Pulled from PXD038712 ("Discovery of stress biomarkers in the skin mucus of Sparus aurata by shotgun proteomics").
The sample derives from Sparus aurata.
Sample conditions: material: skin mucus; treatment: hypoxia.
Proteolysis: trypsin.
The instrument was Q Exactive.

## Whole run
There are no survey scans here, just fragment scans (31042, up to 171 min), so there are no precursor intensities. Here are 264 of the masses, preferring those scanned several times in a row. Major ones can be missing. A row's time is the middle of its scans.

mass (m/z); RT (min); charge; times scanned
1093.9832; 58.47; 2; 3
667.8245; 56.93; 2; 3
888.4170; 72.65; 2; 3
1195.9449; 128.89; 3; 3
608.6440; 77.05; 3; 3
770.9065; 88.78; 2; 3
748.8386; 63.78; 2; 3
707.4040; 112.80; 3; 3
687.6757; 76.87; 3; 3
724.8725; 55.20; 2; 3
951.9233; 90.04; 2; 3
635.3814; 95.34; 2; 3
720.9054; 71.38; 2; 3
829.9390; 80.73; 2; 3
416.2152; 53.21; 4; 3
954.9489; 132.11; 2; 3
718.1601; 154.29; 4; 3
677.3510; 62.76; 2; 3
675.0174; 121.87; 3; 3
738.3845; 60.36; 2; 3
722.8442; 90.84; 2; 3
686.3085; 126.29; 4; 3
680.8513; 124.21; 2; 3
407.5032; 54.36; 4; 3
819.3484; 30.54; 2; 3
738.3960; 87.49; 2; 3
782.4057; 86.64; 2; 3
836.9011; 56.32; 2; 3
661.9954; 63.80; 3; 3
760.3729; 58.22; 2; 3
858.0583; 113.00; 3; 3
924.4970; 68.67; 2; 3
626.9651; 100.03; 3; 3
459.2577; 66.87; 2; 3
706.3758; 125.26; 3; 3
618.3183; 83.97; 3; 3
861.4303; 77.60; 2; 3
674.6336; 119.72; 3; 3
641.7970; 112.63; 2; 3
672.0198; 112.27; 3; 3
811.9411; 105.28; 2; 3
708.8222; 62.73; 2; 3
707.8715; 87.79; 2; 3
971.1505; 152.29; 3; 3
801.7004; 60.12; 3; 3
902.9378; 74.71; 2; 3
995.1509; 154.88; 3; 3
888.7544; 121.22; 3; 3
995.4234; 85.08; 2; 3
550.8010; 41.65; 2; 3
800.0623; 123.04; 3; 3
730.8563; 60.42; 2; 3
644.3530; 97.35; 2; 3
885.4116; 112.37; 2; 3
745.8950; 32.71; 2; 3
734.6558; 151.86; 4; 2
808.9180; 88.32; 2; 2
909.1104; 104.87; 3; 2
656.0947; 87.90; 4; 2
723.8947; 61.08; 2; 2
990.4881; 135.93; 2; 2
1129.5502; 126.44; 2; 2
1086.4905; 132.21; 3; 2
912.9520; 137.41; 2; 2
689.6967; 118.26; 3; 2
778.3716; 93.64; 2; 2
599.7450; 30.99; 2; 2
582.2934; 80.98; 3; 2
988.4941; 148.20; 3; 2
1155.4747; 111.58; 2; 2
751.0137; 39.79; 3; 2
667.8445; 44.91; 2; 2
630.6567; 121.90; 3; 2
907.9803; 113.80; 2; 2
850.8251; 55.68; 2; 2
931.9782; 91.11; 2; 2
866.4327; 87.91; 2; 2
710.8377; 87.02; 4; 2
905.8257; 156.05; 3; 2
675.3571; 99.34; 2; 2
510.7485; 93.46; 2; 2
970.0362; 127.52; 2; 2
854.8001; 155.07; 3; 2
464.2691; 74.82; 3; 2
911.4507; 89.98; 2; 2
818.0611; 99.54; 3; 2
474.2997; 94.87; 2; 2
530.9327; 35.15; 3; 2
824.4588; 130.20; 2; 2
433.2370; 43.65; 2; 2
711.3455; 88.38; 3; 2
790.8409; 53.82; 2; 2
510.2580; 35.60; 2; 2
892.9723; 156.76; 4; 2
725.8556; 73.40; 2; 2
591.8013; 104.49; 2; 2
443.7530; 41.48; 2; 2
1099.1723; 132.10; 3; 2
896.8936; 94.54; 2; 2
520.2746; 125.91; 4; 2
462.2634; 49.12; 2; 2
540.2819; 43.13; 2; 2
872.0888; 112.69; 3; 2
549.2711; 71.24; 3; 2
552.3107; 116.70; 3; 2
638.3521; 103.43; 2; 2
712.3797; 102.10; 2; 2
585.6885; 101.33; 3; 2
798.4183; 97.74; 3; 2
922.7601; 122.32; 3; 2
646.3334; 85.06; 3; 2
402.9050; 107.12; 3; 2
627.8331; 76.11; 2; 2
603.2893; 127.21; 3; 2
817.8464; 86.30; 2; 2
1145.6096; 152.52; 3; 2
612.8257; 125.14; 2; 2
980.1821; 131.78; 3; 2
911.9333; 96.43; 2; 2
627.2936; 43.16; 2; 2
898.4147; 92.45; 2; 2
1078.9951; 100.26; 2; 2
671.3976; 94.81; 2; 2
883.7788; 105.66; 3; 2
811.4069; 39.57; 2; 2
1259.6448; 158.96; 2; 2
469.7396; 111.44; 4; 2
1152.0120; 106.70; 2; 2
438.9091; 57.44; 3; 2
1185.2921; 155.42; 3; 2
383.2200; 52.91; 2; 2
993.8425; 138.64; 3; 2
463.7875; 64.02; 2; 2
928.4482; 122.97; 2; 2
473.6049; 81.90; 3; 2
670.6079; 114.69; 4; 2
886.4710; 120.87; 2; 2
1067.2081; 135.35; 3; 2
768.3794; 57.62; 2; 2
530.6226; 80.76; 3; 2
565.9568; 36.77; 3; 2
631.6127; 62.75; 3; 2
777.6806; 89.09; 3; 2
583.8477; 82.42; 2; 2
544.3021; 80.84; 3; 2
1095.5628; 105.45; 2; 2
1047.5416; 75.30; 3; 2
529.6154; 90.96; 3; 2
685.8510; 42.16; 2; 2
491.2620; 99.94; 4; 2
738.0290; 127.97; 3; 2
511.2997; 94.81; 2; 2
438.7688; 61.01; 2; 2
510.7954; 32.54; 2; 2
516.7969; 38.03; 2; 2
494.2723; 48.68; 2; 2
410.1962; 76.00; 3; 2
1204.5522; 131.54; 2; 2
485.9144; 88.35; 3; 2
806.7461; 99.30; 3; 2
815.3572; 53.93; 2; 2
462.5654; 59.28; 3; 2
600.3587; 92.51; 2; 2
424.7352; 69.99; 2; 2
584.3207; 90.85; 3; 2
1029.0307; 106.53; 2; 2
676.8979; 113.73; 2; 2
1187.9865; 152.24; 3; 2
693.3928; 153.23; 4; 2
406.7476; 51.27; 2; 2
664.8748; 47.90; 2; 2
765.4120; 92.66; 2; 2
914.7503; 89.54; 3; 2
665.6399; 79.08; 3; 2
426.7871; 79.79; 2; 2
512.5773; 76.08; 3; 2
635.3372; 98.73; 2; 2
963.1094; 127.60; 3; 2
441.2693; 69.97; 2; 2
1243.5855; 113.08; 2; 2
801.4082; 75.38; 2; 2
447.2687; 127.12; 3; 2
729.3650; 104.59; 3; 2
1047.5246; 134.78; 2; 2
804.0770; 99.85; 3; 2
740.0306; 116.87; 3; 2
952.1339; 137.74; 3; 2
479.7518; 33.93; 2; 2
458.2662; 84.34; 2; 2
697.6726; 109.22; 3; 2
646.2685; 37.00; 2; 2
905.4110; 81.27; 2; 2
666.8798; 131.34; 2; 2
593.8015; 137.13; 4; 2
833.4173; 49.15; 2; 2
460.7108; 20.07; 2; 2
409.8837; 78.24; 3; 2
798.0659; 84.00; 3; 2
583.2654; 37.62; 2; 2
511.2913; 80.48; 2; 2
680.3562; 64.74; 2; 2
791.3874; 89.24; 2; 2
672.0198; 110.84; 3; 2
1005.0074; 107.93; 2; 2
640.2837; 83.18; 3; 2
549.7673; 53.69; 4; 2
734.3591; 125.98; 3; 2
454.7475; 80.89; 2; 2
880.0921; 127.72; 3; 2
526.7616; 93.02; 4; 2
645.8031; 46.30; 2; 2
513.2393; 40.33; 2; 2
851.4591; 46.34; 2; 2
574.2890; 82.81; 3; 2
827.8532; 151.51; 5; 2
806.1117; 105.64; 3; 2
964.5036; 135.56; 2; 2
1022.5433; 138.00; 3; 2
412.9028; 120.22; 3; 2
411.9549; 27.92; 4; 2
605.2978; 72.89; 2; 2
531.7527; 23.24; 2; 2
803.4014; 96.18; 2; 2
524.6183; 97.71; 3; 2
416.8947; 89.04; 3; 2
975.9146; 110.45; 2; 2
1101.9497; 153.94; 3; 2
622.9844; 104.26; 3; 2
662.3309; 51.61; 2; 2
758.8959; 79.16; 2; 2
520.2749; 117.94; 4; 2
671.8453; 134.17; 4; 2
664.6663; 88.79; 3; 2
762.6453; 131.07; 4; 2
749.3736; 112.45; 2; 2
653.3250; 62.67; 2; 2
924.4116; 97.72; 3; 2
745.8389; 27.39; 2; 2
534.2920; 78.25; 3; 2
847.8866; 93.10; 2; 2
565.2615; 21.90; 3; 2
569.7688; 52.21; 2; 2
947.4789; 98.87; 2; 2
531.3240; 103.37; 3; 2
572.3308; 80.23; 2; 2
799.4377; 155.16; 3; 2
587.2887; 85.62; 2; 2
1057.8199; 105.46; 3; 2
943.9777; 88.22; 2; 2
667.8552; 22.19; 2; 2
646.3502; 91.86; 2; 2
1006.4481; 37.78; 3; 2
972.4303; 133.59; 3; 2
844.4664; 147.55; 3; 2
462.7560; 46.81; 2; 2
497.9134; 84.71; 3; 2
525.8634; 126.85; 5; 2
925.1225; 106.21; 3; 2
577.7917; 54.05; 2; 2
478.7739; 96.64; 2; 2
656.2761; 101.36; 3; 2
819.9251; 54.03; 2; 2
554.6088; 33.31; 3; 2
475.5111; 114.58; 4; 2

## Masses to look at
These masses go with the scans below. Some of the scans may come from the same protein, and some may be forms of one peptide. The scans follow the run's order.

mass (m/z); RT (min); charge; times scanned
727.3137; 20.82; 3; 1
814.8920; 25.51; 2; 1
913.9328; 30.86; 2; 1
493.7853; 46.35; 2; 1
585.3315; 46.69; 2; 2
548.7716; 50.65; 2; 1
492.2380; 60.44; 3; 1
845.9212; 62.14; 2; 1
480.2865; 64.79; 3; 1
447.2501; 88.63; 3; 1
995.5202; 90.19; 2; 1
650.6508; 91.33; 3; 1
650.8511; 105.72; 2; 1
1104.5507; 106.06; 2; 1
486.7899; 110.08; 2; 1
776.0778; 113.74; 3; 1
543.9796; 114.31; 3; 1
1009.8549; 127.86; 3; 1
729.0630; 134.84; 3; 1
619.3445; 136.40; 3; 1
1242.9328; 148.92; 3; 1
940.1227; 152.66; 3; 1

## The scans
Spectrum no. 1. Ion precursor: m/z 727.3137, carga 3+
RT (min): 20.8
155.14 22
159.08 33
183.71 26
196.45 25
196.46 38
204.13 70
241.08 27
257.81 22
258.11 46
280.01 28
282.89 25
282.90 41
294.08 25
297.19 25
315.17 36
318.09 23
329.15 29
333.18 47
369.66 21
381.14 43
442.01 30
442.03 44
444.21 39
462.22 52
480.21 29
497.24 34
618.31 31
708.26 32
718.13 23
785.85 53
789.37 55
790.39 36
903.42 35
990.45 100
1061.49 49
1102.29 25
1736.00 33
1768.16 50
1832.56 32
Candidates: {"QEASVNGSGDSSASNGNGVEEGK": 0.90}
Source protein: Nuclear autoantigenic sperm protein (histone-binding) (nasp, A0A671Y6N3)
Assigned peaks: 204.13 [y2], 333.18 [y3], 462.22 [y4], 618.31 [y6], 789.37 [y8], 903.42 [y9], 990.45 [y10], 1061.49 [y11], 258.11 [b2], 329.15 [b3], 315.17 [y3-18], 444.21 [y4-18], 241.08 [b2-17], 497.24 [b5-18], 159.08 [internal-AS]

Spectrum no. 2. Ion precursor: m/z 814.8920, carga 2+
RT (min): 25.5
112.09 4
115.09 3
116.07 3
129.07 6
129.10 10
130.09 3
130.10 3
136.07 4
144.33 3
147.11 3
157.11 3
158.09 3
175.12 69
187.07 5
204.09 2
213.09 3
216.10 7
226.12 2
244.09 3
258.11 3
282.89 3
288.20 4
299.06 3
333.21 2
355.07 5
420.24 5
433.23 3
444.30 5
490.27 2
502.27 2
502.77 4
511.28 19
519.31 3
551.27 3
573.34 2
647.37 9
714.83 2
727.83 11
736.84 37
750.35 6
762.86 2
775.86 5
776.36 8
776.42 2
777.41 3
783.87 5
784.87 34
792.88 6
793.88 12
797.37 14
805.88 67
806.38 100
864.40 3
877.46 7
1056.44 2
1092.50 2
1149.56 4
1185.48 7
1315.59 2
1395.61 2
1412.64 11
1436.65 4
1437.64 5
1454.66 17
Candidates: {"TNYNDRYEEIRR": 0.99}
Source protein: 60S ribosomal protein L7a (RPL7A, A0A671W8S7)
Assigned peaks: 175.12 [y1], 444.30 [y3], 573.34 [y4], 433.23 [y6^2], 511.28 [y7^2], 216.10 [b2], 1056.44 [b8], 1185.48 [b9], 1454.66 [b11], 727.83 [b11^2], 157.11 [y1-18], 158.09 [y1-17], 502.27 [y7-18^2], 502.77 [y7-17^2], 1436.65 [b11-18], 1437.64 [b11-17], 805.88 [prec-18^2], 806.38 [prec-17^2], 112.09 [imm R-17], 136.07 [imm Y]

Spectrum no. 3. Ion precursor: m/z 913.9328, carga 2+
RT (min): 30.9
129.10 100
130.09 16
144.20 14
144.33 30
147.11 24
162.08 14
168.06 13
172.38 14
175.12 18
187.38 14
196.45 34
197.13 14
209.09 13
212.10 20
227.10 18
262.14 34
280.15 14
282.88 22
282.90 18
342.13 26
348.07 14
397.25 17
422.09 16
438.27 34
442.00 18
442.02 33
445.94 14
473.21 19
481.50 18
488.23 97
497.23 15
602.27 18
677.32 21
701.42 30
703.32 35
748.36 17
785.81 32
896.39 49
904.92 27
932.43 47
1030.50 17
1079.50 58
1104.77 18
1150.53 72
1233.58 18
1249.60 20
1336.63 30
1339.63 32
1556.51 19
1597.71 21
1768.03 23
Candidates: {"KTC(cam)TSVAFTQTNPEDK": 0.99}
Source protein: 60S ribosomal protein L7a (RPL7A, A0A671W8S7)
Assigned peaks: 147.11 [y1], 262.14 [y2], 488.23 [y4], 602.27 [y5], 703.32 [y6], 932.43 [y8], 1079.50 [y9], 1150.53 [y10], 1249.60 [y11], 1336.63 [y12], 1597.71 [y14], 677.32 [b6], 748.36 [b7], 1339.63 [b12], 129.10 [y1-18], 130.09 [y1-17], 473.21 [b4-18], 904.92 [prec-18^2], 209.09 [internal-PE-18], 212.10 [internal-NP], 227.10 [internal-PE], 342.13 [internal-PED]

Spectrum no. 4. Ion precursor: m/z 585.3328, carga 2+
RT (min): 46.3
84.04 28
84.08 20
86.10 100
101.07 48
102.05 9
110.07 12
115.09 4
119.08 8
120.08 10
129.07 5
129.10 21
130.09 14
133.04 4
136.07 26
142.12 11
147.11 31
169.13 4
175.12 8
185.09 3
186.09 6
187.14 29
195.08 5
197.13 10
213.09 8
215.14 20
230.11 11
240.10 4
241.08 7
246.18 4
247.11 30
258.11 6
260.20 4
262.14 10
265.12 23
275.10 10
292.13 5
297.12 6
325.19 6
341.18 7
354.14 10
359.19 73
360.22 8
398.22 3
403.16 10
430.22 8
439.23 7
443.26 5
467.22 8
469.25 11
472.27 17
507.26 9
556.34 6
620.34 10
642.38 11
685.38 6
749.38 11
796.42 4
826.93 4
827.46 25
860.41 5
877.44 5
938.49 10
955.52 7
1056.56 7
Candidates: {"ITQGQGLLPDK": 0.99}
Source protein: Alcohol dehydrogenase class-3 (P79896)
Assigned peaks: 147.11 [y1], 262.14 [y2], 359.19 [y3], 472.27 [y4], 642.38 [y6], 827.46 [y8], 955.52 [y9], 1056.56 [y10], 215.14 [b2], 129.10 [y1-18], 130.09 [y1-17], 341.18 [y3-18], 938.49 [y9-17], 469.25 [y9-18^2], 197.13 [b2-18], 325.19 [b3-18], 187.14 [a2], 185.09 [internal-PD-28], 186.09 [internal-QG], 213.09 [internal-PD], 230.11 [internal-TQ], 84.04 [imm Q-17], 84.08 [imm K-17], 86.10 [imm L/I], 101.07 [imm Q]
Probably mixed in: EYQELM(ox)NVK, 2+, precursor 585.28. Ions: 246.18 [y2], 360.22 [y3], 507.26 [y4], 620.34 [y5], 749.38 [y6], 877.44 [y7]

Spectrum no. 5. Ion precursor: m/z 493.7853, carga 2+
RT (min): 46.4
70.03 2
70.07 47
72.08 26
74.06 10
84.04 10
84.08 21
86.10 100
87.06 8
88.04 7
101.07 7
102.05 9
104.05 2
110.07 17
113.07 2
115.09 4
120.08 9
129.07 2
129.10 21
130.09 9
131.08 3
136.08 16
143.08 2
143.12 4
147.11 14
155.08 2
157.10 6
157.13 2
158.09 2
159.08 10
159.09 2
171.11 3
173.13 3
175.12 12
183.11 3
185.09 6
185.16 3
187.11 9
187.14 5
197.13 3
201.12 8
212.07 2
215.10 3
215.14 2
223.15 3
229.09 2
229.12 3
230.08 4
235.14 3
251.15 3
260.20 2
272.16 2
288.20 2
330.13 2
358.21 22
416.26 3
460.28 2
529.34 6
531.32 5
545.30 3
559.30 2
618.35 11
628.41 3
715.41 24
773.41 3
Candidates: {"TGLPSATLAR": 0.99}
Source protein: Epidermal growth factor receptor pathway substrate 15 (EPS15, A0A671VFY9)
Assigned peaks: 175.12 [y1], 460.28 [y4], 531.32 [y5], 618.35 [y6], 715.41 [y7], 358.21 [y7^2], 159.08 [b2], 272.16 [b3], 158.09 [y1-17], 74.06 [a1], 131.08 [a2], 143.12 [internal-GL-28], 157.10 [internal-PS-28], 171.11 [internal-GL], 185.09 [internal-PS], 187.14 [internal-TL-28], 197.13 [internal-TL-18], 215.14 [internal-TL], 70.07 [imm P], 86.10 [imm L/I]

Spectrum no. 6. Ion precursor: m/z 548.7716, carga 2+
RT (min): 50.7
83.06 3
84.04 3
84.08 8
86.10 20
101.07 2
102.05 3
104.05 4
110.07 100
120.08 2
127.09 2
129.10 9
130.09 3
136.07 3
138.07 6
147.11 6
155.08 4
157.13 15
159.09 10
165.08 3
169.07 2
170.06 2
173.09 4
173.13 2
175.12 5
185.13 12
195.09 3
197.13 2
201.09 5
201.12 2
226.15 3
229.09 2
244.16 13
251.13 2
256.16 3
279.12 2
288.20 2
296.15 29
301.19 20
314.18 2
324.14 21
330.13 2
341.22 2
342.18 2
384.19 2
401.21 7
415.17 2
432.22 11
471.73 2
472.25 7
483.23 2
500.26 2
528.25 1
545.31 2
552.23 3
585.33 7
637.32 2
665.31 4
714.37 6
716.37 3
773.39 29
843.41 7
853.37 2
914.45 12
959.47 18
Candidates: {"HWGGNIMGPK": 0.99}
Source protein: 60S ribosomal protein L7a (RPL7A, A0A671W8S7)
Assigned peaks: 147.11 [y1], 244.16 [y2], 301.19 [y3], 432.22 [y4], 545.31 [y5], 716.37 [y7], 773.39 [y8], 959.47 [y9], 324.14 [b2], 552.23 [b5], 665.31 [b6], 853.37 [b8], 129.10 [y1-18], 130.09 [y1-17], 226.15 [y2-18], 471.73 [y9-17^2], 296.15 [a2], 637.32 [a6], 127.09 [internal-GP-28], 155.08 [internal-GP], 229.09 [internal-GGN], 342.18 [internal-GGNI], 415.17 [internal-WGGN], 84.08 [imm K-17], 86.10 [imm L/I], 104.05 [imm M], 110.07 [imm H], 159.09 [imm W]

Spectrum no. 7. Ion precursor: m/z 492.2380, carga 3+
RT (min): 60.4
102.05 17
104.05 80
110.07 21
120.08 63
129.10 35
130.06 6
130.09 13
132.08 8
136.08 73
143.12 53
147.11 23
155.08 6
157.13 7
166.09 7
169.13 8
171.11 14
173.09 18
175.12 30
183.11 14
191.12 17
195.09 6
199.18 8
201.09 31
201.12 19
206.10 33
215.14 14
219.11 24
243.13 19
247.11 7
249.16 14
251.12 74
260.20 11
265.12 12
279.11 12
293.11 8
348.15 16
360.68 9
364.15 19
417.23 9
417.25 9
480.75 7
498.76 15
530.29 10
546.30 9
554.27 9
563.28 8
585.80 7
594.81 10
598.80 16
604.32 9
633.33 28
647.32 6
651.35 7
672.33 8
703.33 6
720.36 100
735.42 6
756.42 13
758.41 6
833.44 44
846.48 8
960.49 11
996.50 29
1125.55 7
Candidates: {"MFAEYLSSENKR": 0.99}
Source protein: Coatomer subunit epsilon (COPE, A0A671YRG1)
Assigned peaks: 175.12 [y1], 417.25 [y3], 546.30 [y4], 633.33 [y5], 720.36 [y6], 360.68 [y6^2], 833.44 [y7], 417.23 [y7^2], 996.50 [y8], 498.76 [y8^2], 1125.55 [y9], 563.28 [y9^2], 598.80 [y10^2], 672.33 [y11^2], 279.11 [b2], 703.33 [y6-17], 554.27 [y9-18^2], 251.12 [a2], 173.09 [internal-AE-28], 183.11 [internal-LS-18], 191.12 [internal-FA-28], 201.09 [internal-AE], 201.12 [internal-LS], 219.11 [internal-FA], 265.12 [internal-EY-28], 293.11 [internal-EY], 348.15 [internal-FAE], 364.15 [internal-AEY], 102.05 [imm E], 104.05 [imm M], 120.08 [imm F], 136.08 [imm Y]

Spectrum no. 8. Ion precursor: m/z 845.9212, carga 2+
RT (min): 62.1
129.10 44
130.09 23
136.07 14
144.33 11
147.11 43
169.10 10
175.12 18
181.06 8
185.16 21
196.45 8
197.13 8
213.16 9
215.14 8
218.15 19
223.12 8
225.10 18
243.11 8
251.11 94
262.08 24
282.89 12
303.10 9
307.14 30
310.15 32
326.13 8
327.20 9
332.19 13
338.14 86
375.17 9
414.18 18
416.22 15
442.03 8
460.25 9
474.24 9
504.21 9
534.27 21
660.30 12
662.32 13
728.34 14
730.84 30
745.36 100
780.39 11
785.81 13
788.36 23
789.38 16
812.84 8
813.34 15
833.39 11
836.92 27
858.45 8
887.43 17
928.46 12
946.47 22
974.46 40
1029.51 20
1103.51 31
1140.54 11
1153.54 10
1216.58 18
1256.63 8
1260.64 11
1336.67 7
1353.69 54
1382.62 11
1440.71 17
Candidates: {"(ac)-AHSPVQGNLPGMQNAK": 0.99}
Source protein: non-specific serine/threonine protein kinase (stk24b, A0A671YZ58)
Assigned peaks: 147.11 [y1], 218.15 [y2], 332.19 [y3], 460.25 [y4], 745.36 [y7], 858.45 [y8], 1029.51 [y10], 1256.63 [y12], 1353.69 [y13], 1440.71 [y14], 251.11 [b2], 338.14 [b3], 534.27 [b5], 662.32 [b6], 833.39 [b8], 946.47 [b9], 129.10 [y1-18], 130.09 [y1-17], 728.34 [y7-17], 1140.54 [y11-17], 1336.67 [y13-17], 780.39 [y15-18^2], 928.46 [b9-18], 223.12 [a2], 310.15 [a3], 836.92 [prec-18^2], 197.13 [internal-PV], 225.10 [internal-HS], 243.11 [internal-QN], 414.18 [internal-PGMQ]

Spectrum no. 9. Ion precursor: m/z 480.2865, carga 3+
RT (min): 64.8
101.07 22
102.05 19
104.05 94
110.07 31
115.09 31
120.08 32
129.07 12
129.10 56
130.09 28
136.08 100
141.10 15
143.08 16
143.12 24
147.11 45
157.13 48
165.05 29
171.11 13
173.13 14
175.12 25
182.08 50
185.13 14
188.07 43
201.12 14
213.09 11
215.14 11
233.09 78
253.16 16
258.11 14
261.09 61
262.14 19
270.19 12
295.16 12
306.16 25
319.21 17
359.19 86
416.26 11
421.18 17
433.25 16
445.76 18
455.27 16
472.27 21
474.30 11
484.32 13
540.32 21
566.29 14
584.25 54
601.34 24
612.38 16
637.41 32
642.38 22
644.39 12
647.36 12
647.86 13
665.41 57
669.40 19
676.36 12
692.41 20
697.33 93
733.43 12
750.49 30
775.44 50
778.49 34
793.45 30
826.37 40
Relative to scan 4, this peptide measures about 269.19 Da heavier. The peaks in common include scan 4's y1, y2, y3, y4 and y6. Shifted by that mass: scan 4's b2 to 484.32 (b4 here).
Candidates: {"IRITQGQGLLPDK": 0.90}
Source protein: Alcohol dehydrogenase class-3 (P79896)
Assigned peaks: 147.11 [y1], 262.14 [y2], 359.19 [y3], 472.27 [y4], 642.38 [y6], 270.19 [b2], 484.32 [b4], 612.38 [b5], 669.40 [b6], 129.10 [y1-18], 130.09 [y1-17], 253.16 [b2-17], 101.07 [imm Q]
Probably mixed in: MELYDRM, 2+, precursor 479.21. Ions: 261.09 [b2], 306.16 [y2], 421.18 [y3], 584.25 [y4], 697.33 [y5], 826.37 [y6]

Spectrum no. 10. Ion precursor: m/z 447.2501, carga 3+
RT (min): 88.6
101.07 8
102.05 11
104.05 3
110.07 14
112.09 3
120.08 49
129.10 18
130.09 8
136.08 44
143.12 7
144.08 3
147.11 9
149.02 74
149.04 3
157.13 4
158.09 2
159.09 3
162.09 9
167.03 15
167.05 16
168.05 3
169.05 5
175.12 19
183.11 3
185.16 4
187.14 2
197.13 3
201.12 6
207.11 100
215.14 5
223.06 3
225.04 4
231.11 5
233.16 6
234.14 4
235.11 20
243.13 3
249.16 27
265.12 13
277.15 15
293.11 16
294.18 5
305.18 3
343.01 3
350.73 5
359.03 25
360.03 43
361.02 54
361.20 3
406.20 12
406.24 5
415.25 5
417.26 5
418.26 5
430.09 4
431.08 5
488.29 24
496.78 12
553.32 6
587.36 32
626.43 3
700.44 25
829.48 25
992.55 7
Candidates: {"SFLYEIVANKR": 0.99}
Source protein: Deoxynucleoside triphosphate triphosphohydrolase SAMHD1 (SAMHD1, A0A671W7M4)
Assigned peaks: 175.12 [y1], 417.26 [y3], 488.29 [y4], 587.36 [y5], 294.18 [y5^2], 700.44 [y6], 350.73 [y6^2], 829.48 [y7], 415.25 [y7^2], 992.55 [y8], 496.78 [y8^2], 553.32 [y9^2], 235.11 [b2], 158.09 [y1-17], 406.24 [y7-18^2], 207.11 [a2], 215.14 [internal-EI-28], 243.13 [internal-EI], 249.16 [internal-LY-28], 265.12 [internal-YE-28], 277.15 [internal-LY], 293.11 [internal-YE], 406.20 [internal-LYE], 102.05 [imm E], 112.09 [imm R-17], 120.08 [imm F], 136.08 [imm Y]

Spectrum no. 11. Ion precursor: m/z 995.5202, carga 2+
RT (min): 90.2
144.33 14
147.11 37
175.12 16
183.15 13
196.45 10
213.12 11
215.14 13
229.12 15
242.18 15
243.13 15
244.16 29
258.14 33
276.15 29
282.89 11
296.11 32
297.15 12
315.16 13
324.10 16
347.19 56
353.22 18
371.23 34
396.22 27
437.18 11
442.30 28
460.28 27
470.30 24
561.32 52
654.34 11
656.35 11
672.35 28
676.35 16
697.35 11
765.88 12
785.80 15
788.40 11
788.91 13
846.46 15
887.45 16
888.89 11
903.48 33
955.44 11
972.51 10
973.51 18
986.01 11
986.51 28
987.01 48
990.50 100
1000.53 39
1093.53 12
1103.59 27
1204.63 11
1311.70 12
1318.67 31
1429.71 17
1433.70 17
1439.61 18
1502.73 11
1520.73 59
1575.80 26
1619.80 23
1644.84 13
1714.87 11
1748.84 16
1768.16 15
Candidates: {"KLEVSDNTISGGLDTLAEK": 0.99}
Source protein: Acidic leucine-rich nuclear phosphoprotein 32 family member (LOC115581770, A0A671V0R0)
Assigned peaks: 147.11 [y1], 276.15 [y2], 347.19 [y3], 460.28 [y4], 561.32 [y5], 676.35 [y6], 846.46 [y8], 903.48 [y9], 990.50 [y10], 1103.59 [y11], 1204.63 [y12], 1318.67 [y13], 1433.70 [y14], 1520.73 [y15], 1619.80 [y16], 1748.84 [y17], 242.18 [b2], 371.23 [b3], 470.30 [b4], 672.35 [b6], 887.45 [b8], 1000.53 [b9], 1429.71 [b14], 765.88 [b15^2], 1714.87 [b17], 258.14 [y2-18], 1502.73 [y15-18], 353.22 [b3-18], 654.34 [b6-18], 442.30 [a4], 986.51 [prec-18^2], 987.01 [prec-17^2], 215.14 [internal-TI], 229.12 [internal-EV], 243.13 [internal-LE], 315.16 [internal-ISGG]

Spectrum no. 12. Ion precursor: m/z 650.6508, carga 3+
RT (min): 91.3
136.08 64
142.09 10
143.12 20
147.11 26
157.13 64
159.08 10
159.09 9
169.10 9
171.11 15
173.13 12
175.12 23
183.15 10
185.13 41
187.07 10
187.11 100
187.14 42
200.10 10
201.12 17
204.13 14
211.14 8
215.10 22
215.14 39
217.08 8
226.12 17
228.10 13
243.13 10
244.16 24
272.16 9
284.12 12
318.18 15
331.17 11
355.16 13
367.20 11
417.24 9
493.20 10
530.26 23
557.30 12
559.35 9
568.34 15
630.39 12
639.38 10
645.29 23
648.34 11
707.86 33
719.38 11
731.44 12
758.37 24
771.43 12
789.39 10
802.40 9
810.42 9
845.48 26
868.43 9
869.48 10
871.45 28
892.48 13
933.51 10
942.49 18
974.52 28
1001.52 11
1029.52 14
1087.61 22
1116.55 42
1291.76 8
Candidates: {"DVSAYPQEHLYVMVNGK": 0.99}
Source protein: Methylosome subunit pICln (CLNS1A, A0A671UA57)
Assigned peaks: 147.11 [y1], 204.13 [y2], 318.18 [y3], 417.24 [y4], 810.42 [y7], 707.86 [y12^2], 789.39 [y13^2], 868.43 [y15^2], 215.10 [b2], 284.12 [b3-18], 355.16 [b4-18], 187.11 [a2], 136.08 [imm Y]

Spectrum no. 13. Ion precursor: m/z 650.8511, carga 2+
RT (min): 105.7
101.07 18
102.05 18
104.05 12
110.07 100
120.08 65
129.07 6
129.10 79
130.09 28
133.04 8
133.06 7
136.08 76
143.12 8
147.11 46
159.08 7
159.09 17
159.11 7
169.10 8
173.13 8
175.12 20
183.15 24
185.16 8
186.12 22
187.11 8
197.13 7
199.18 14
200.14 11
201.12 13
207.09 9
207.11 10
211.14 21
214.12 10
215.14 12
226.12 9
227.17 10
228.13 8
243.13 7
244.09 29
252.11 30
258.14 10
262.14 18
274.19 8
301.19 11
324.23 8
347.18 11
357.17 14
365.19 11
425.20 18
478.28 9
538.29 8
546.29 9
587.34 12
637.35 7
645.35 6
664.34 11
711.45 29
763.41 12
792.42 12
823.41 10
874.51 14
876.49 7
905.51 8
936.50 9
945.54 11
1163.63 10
Candidates: {"HNLIADVLYDK": 0.99}
Source protein: Ubiquitin carboxyl-terminal hydrolase 4 (usp4, A0A671VQB3)
Assigned peaks: 147.11 [y1], 262.14 [y2], 425.20 [y3], 538.29 [y4], 637.35 [y5], 823.41 [y7], 936.50 [y8], 1163.63 [y10], 252.11 [b2], 365.19 [b3], 478.28 [b4], 664.34 [b6], 763.41 [b7], 876.49 [b8], 129.10 [y1-18], 130.09 [y1-17], 347.18 [b3-18], 110.07 [imm H], 136.08 [imm Y]

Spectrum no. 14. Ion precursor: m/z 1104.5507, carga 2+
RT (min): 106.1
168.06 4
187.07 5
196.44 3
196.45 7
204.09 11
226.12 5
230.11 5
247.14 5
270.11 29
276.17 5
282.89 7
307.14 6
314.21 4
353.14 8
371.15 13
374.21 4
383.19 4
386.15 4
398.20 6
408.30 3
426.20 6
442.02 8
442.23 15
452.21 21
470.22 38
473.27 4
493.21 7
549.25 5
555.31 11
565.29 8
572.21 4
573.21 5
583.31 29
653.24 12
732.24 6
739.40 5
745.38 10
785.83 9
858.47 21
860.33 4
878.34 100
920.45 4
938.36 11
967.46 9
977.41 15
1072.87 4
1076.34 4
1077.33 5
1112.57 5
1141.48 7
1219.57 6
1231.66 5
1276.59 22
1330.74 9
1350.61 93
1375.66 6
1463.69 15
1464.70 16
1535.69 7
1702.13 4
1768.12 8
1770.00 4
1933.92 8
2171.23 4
Candidates: {"FKPGDTVIPLYVPQC(cam)GEC(cam)K": 0.90}
Source protein: Alcohol dehydrogenase class-3 (P79896)
Assigned peaks: 307.14 [y2], 493.21 [y4], 653.24 [y5], 878.34 [y7], 977.41 [y8], 1350.61 [y11], 1463.69 [y12], 276.17 [b2], 745.38 [b7], 858.47 [b8], 1231.66 [b11], 1330.74 [b12], 187.07 [internal-GE], 226.12 [internal-PQ], 270.11 [internal-PGD], 314.21 [internal-TVI], 371.15 [internal-PGDT], 374.21 [internal-PLY], 386.15 [internal-PQC(cam)], 398.20 [internal-KPGD], 470.22 [internal-PGDTV], 473.27 [internal-PLYV], 572.21 [internal-PQC(cam)GE], 583.31 [internal-PGDTVI], 732.24 [internal-PQC(cam)GEC(cam)], 1464.70 [y12+i]

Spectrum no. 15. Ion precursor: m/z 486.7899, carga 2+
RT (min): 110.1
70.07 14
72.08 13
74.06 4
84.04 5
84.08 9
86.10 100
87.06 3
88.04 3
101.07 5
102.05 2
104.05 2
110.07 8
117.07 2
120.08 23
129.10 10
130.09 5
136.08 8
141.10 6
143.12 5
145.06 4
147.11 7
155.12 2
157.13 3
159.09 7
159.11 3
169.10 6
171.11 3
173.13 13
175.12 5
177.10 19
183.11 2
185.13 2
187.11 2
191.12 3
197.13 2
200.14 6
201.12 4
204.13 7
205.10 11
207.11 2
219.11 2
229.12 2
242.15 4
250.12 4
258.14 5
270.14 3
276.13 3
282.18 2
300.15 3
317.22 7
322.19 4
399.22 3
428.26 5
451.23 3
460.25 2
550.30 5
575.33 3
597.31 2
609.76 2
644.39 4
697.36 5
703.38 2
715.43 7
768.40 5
Candidates: {"SGLADLVLGK": 0.99}
Source protein: Epidermal growth factor receptor pathway substrate 15 (EPS15, A0A671VFY9)
Assigned peaks: 147.11 [y1], 204.13 [y2], 317.22 [y3], 644.39 [y6], 715.43 [y7], 145.06 [b2], 258.14 [b3], 129.10 [y1-18], 130.09 [y1-17], 187.11 [y2-17], 117.07 [a2], 242.15 [internal-GLA], 300.15 [internal-LAD], 399.22 [internal-ADLV], 72.08 [imm V], 84.08 [imm K-17], 86.10 [imm L/I], 88.04 [imm D]

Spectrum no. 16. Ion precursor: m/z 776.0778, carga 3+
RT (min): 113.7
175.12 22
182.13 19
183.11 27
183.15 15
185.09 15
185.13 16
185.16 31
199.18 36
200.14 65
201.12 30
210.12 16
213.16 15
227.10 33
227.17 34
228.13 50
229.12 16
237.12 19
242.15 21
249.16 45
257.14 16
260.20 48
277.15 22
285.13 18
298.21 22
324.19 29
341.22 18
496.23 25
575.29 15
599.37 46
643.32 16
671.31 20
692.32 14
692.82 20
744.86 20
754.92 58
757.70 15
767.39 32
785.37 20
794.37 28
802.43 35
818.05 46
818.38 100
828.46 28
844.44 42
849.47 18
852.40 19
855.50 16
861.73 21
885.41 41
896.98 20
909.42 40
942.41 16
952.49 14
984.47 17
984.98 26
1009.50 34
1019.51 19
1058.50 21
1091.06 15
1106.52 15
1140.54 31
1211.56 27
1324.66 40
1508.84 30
Candidates: {"YLEQHFPSLNIENRPEVLK": 0.90}
Source protein: Heterochromatin protein 1-binding protein 3 (HP1BP3, A0A671YHR3)
Assigned peaks: 260.20 [y2], 855.50 [y7], 1508.84 [y13], 754.92 [y13^2], 828.46 [y14^2], 896.98 [y15^2], 277.15 [b2], 671.31 [b5], 818.38 [b6], 984.47 [b16^2], 1324.66 [b11-18], 249.16 [a2], 643.32 [a5], 341.22 [internal-LNI], 984.98 [b16^2+i]

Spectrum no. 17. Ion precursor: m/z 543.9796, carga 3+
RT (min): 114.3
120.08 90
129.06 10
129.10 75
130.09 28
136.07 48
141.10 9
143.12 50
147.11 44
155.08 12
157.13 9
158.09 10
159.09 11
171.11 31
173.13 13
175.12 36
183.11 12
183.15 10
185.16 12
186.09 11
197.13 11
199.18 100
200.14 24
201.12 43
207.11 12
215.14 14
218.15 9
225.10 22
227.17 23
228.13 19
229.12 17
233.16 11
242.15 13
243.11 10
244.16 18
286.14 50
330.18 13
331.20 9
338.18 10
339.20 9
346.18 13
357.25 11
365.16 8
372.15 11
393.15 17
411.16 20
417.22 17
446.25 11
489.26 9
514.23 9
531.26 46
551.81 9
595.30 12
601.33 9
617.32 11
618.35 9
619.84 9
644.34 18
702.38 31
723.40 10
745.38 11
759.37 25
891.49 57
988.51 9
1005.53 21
Candidates: {"IIGIDLNPAKFETAK": 0.99}
Source protein: Alcohol dehydrogenase class-3 (P79896)
Assigned peaks: 147.11 [y1], 218.15 [y2], 595.30 [y5], 723.40 [y6], 891.49 [y8], 446.25 [y8^2], 1005.53 [y9], 617.32 [y11^2], 702.38 [y13^2], 227.17 [b2], 129.10 [y1-18], 130.09 [y1-17], 200.14 [y2-18], 201.12 [y2-17], 988.51 [y9-17], 199.18 [a2], 286.14 [internal-GID], 120.08 [imm F]

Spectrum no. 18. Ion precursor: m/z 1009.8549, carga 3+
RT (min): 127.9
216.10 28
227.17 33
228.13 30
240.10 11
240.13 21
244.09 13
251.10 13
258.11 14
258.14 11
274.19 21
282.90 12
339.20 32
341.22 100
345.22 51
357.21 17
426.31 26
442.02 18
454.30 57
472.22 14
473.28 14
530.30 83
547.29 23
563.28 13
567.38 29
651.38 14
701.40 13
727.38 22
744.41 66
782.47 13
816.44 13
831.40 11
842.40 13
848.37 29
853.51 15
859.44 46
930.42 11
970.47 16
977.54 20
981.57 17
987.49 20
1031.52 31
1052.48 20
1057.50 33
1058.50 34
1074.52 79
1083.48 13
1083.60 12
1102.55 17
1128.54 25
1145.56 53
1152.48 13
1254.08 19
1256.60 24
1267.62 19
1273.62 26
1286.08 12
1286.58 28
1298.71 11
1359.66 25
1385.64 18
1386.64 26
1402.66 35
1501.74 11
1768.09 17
Candidates: no confident match

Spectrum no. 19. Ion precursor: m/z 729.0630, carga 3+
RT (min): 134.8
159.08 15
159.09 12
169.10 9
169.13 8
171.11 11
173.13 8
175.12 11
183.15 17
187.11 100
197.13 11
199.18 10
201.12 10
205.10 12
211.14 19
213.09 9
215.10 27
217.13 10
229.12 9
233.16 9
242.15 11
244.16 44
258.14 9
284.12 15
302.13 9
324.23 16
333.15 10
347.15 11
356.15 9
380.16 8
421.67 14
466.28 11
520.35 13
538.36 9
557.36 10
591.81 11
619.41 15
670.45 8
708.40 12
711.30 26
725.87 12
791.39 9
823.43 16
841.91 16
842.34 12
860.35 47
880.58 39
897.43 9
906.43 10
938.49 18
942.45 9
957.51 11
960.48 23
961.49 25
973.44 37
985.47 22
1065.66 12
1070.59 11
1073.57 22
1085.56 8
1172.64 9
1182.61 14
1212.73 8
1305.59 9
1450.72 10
Candidates: {"HAGSSTSTMLFGQPLLITVPK": 0.90}
Source protein: Ubiquitin carboxyl-terminal hydrolase 4 (usp4, A0A671VQB3)
Assigned peaks: 244.16 [y2], 557.36 [y5], 670.45 [y6], 880.58 [y8], 1065.66 [y10], 1212.73 [y11], 860.35 [b9], 973.44 [b10], 1305.59 [b13], 711.30 [b8-18], 356.15 [b8-18^2], 842.34 [b9-18], 421.67 [b9-18^2], 324.23 [internal-PLL], 333.15 [internal-FGQ], 538.36 [internal-PLLIT]

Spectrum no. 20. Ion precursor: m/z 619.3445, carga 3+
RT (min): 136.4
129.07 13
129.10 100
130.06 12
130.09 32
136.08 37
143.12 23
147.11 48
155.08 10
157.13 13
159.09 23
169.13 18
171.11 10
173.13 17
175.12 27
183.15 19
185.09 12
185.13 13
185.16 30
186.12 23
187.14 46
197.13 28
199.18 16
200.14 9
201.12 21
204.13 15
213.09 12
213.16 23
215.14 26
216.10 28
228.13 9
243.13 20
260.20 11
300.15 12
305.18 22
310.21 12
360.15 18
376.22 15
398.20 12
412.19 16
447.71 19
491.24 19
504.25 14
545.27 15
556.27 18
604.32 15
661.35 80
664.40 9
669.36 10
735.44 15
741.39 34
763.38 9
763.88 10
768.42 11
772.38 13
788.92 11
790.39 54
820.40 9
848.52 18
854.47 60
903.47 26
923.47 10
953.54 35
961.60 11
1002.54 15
Candidates: {"GKPDFPVIVIEGLDATGK": 0.99}
Source protein: UMP-CMP kinase 2, mitochondrial (CMPK2, A0A671YWW9)
Assigned peaks: 147.11 [y1], 204.13 [y2], 305.18 [y3], 376.22 [y4], 491.24 [y5], 604.32 [y6], 661.35 [y7], 790.39 [y8], 903.47 [y9], 1002.54 [y10], 186.12 [b2], 545.27 [b5], 741.39 [b7], 854.47 [b8], 953.54 [b9], 129.10 [y1-18], 130.09 [y1-17], 772.38 [y8-18], 300.15 [internal-IEG], 310.21 [internal-PVI], 360.15 [internal-PDF], 556.27 [internal-PDFPV], 669.36 [internal-PDFPVI]

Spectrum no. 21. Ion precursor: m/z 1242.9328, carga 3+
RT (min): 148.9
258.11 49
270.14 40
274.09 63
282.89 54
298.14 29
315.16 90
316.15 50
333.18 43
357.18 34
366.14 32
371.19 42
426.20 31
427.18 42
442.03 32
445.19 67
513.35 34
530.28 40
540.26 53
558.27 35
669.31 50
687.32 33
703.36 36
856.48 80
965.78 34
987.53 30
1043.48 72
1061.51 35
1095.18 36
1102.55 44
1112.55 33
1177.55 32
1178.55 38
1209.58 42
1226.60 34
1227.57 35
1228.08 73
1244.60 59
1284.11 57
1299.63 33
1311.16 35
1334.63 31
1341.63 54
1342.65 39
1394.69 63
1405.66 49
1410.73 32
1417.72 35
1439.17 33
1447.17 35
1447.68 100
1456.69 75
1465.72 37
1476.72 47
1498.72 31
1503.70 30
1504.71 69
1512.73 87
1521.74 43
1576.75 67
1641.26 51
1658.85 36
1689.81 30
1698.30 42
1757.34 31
Candidates: {"TIDDLEENLSTAKEENVGMHQVLDQTLQELNSL": 0.90}
Source protein: Tropomyosin 4b (tpm4b, A0A671YYI6)
Assigned peaks: 333.18 [y3], 703.36 [y6], 1342.65 [y24^2], 445.19 [b4], 558.27 [b5], 687.32 [b6], 1043.48 [b9], 1227.57 [b22^2], 1284.11 [b23^2], 1341.63 [b24^2], 1405.66 [b25^2], 1512.73 [b27^2], 1576.75 [b28^2], 1641.26 [b29^2], 315.16 [y3-18], 316.15 [y3-17], 427.18 [b4-18], 540.26 [b5-18], 669.31 [b6-18], 1447.17 [b26-18^2], 1447.68 [b26-17^2], 1503.70 [b27-18^2], 530.28 [a5], 258.11 [internal-QE], 357.18 [internal-ENL], 371.19 [internal-LQE], 1228.08 [b22^2+i]

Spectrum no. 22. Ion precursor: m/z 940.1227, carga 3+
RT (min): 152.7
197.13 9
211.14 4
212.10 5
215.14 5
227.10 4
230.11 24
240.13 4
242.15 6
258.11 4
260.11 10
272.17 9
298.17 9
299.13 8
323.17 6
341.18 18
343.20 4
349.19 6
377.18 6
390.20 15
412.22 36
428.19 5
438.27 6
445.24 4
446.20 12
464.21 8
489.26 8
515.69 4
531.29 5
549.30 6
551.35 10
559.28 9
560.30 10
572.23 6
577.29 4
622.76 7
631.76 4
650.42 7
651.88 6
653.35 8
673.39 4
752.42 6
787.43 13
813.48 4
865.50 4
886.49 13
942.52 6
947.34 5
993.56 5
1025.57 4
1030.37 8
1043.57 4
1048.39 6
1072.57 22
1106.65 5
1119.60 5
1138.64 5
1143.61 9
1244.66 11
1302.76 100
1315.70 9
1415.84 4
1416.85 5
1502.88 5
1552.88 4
Candidates: {"MQEQDEDATLTQLATAWVNIAVGGEK": 0.99}
Source protein: Coatomer subunit epsilon (COPE, A0A671YRG1)
Assigned peaks: 390.20 [y4], 489.26 [y5], 560.30 [y6], 673.39 [y7], 787.43 [y8], 886.49 [y9], 1072.57 [y10], 1143.61 [y11], 1244.66 [y12], 1315.70 [y13], 260.11 [b2], 947.34 [b8], 1048.39 [b9], 1030.37 [b9-18], 343.20 [internal-LTQ]

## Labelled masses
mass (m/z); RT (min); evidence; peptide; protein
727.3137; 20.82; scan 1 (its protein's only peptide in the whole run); QEASVNGSGDSSASNGNGVEEGK; nasp (rests on one peptide)
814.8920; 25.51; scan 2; TNYNDRYEEIRR; RPL7A
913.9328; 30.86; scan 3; KTC(cam)TSVAFTQTNPEDK; RPL7A
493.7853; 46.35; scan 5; TGLPSATLAR; EPS15
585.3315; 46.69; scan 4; ITQGQGLLPDK; Alcohol dehydrogenase class-3 (P79896)
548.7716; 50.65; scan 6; HWGGNIMGPK; RPL7A
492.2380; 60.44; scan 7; MFAEYLSSENKR; COPE
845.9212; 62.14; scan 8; (ac)-AHSPVQGNLPGMQNAK; stk24b
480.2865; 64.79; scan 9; IRITQGQGLLPDK; Alcohol dehydrogenase class-3 (P79896)
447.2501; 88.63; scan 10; SFLYEIVANKR; SAMHD1
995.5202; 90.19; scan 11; KLEVSDNTISGGLDTLAEK; Acidic leucine-rich nuclear phosphoprotein 32 family member (A0A671V0R0)
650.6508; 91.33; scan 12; DVSAYPQEHLYVMVNGK; CLNS1A
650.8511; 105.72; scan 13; HNLIADVLYDK; usp4
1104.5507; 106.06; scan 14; FKPGDTVIPLYVPQC(cam)GEC(cam)K; Alcohol dehydrogenase class-3 (P79896)
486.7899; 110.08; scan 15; SGLADLVLGK; EPS15
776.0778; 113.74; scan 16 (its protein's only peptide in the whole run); YLEQHFPSLNIENRPEVLK; HP1BP3 (rests on one peptide)
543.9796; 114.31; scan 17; IIGIDLNPAKFETAK; Alcohol dehydrogenase class-3 (P79896)
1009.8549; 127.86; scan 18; unknown; -
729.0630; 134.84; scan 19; HAGSSTSTMLFGQPLLITVPK; usp4
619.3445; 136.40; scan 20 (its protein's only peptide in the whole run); GKPDFPVIVIEGLDATGK; CMPK2 (rests on one peptide)
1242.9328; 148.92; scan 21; TIDDLEENLSTAKEENVGMHQVLDQTLQELNSL; tpm4b
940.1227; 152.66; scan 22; MQEQDEDATLTQLATAWVNIAVGGEK; COPE

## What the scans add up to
- Scans 2, 3 and 6: 3 peptides of 60S ribosomal protein L7a (RPL7A, A0A671W8S7). These scans cover residues 197-212 and 224-245 of its 266 residues.
- Scans 4, 9, 14 and 17: 4 peptides of Alcohol dehydrogenase class-3 (P79896). These scans cover residues 85-103, 116-128 and 221-235 of its 376 residues.
- Scans 5 and 15: 2 peptides of Epidermal growth factor receptor pathway substrate 15 (EPS15, A0A671VFY9). These scans cover residues 53-62 and 309-318 of its 1125 residues.
- Scans 7 and 22: 2 peptides of Coatomer subunit epsilon (COPE, A0A671YRG1). These scans cover residues 78-89 and 164-189 of its 302 residues.
- Scans 13 and 19: 2 peptides of Ubiquitin carboxyl-terminal hydrolase 4 (usp4, A0A671VQB3). These scans cover residues 607-638 of its 1016 residues.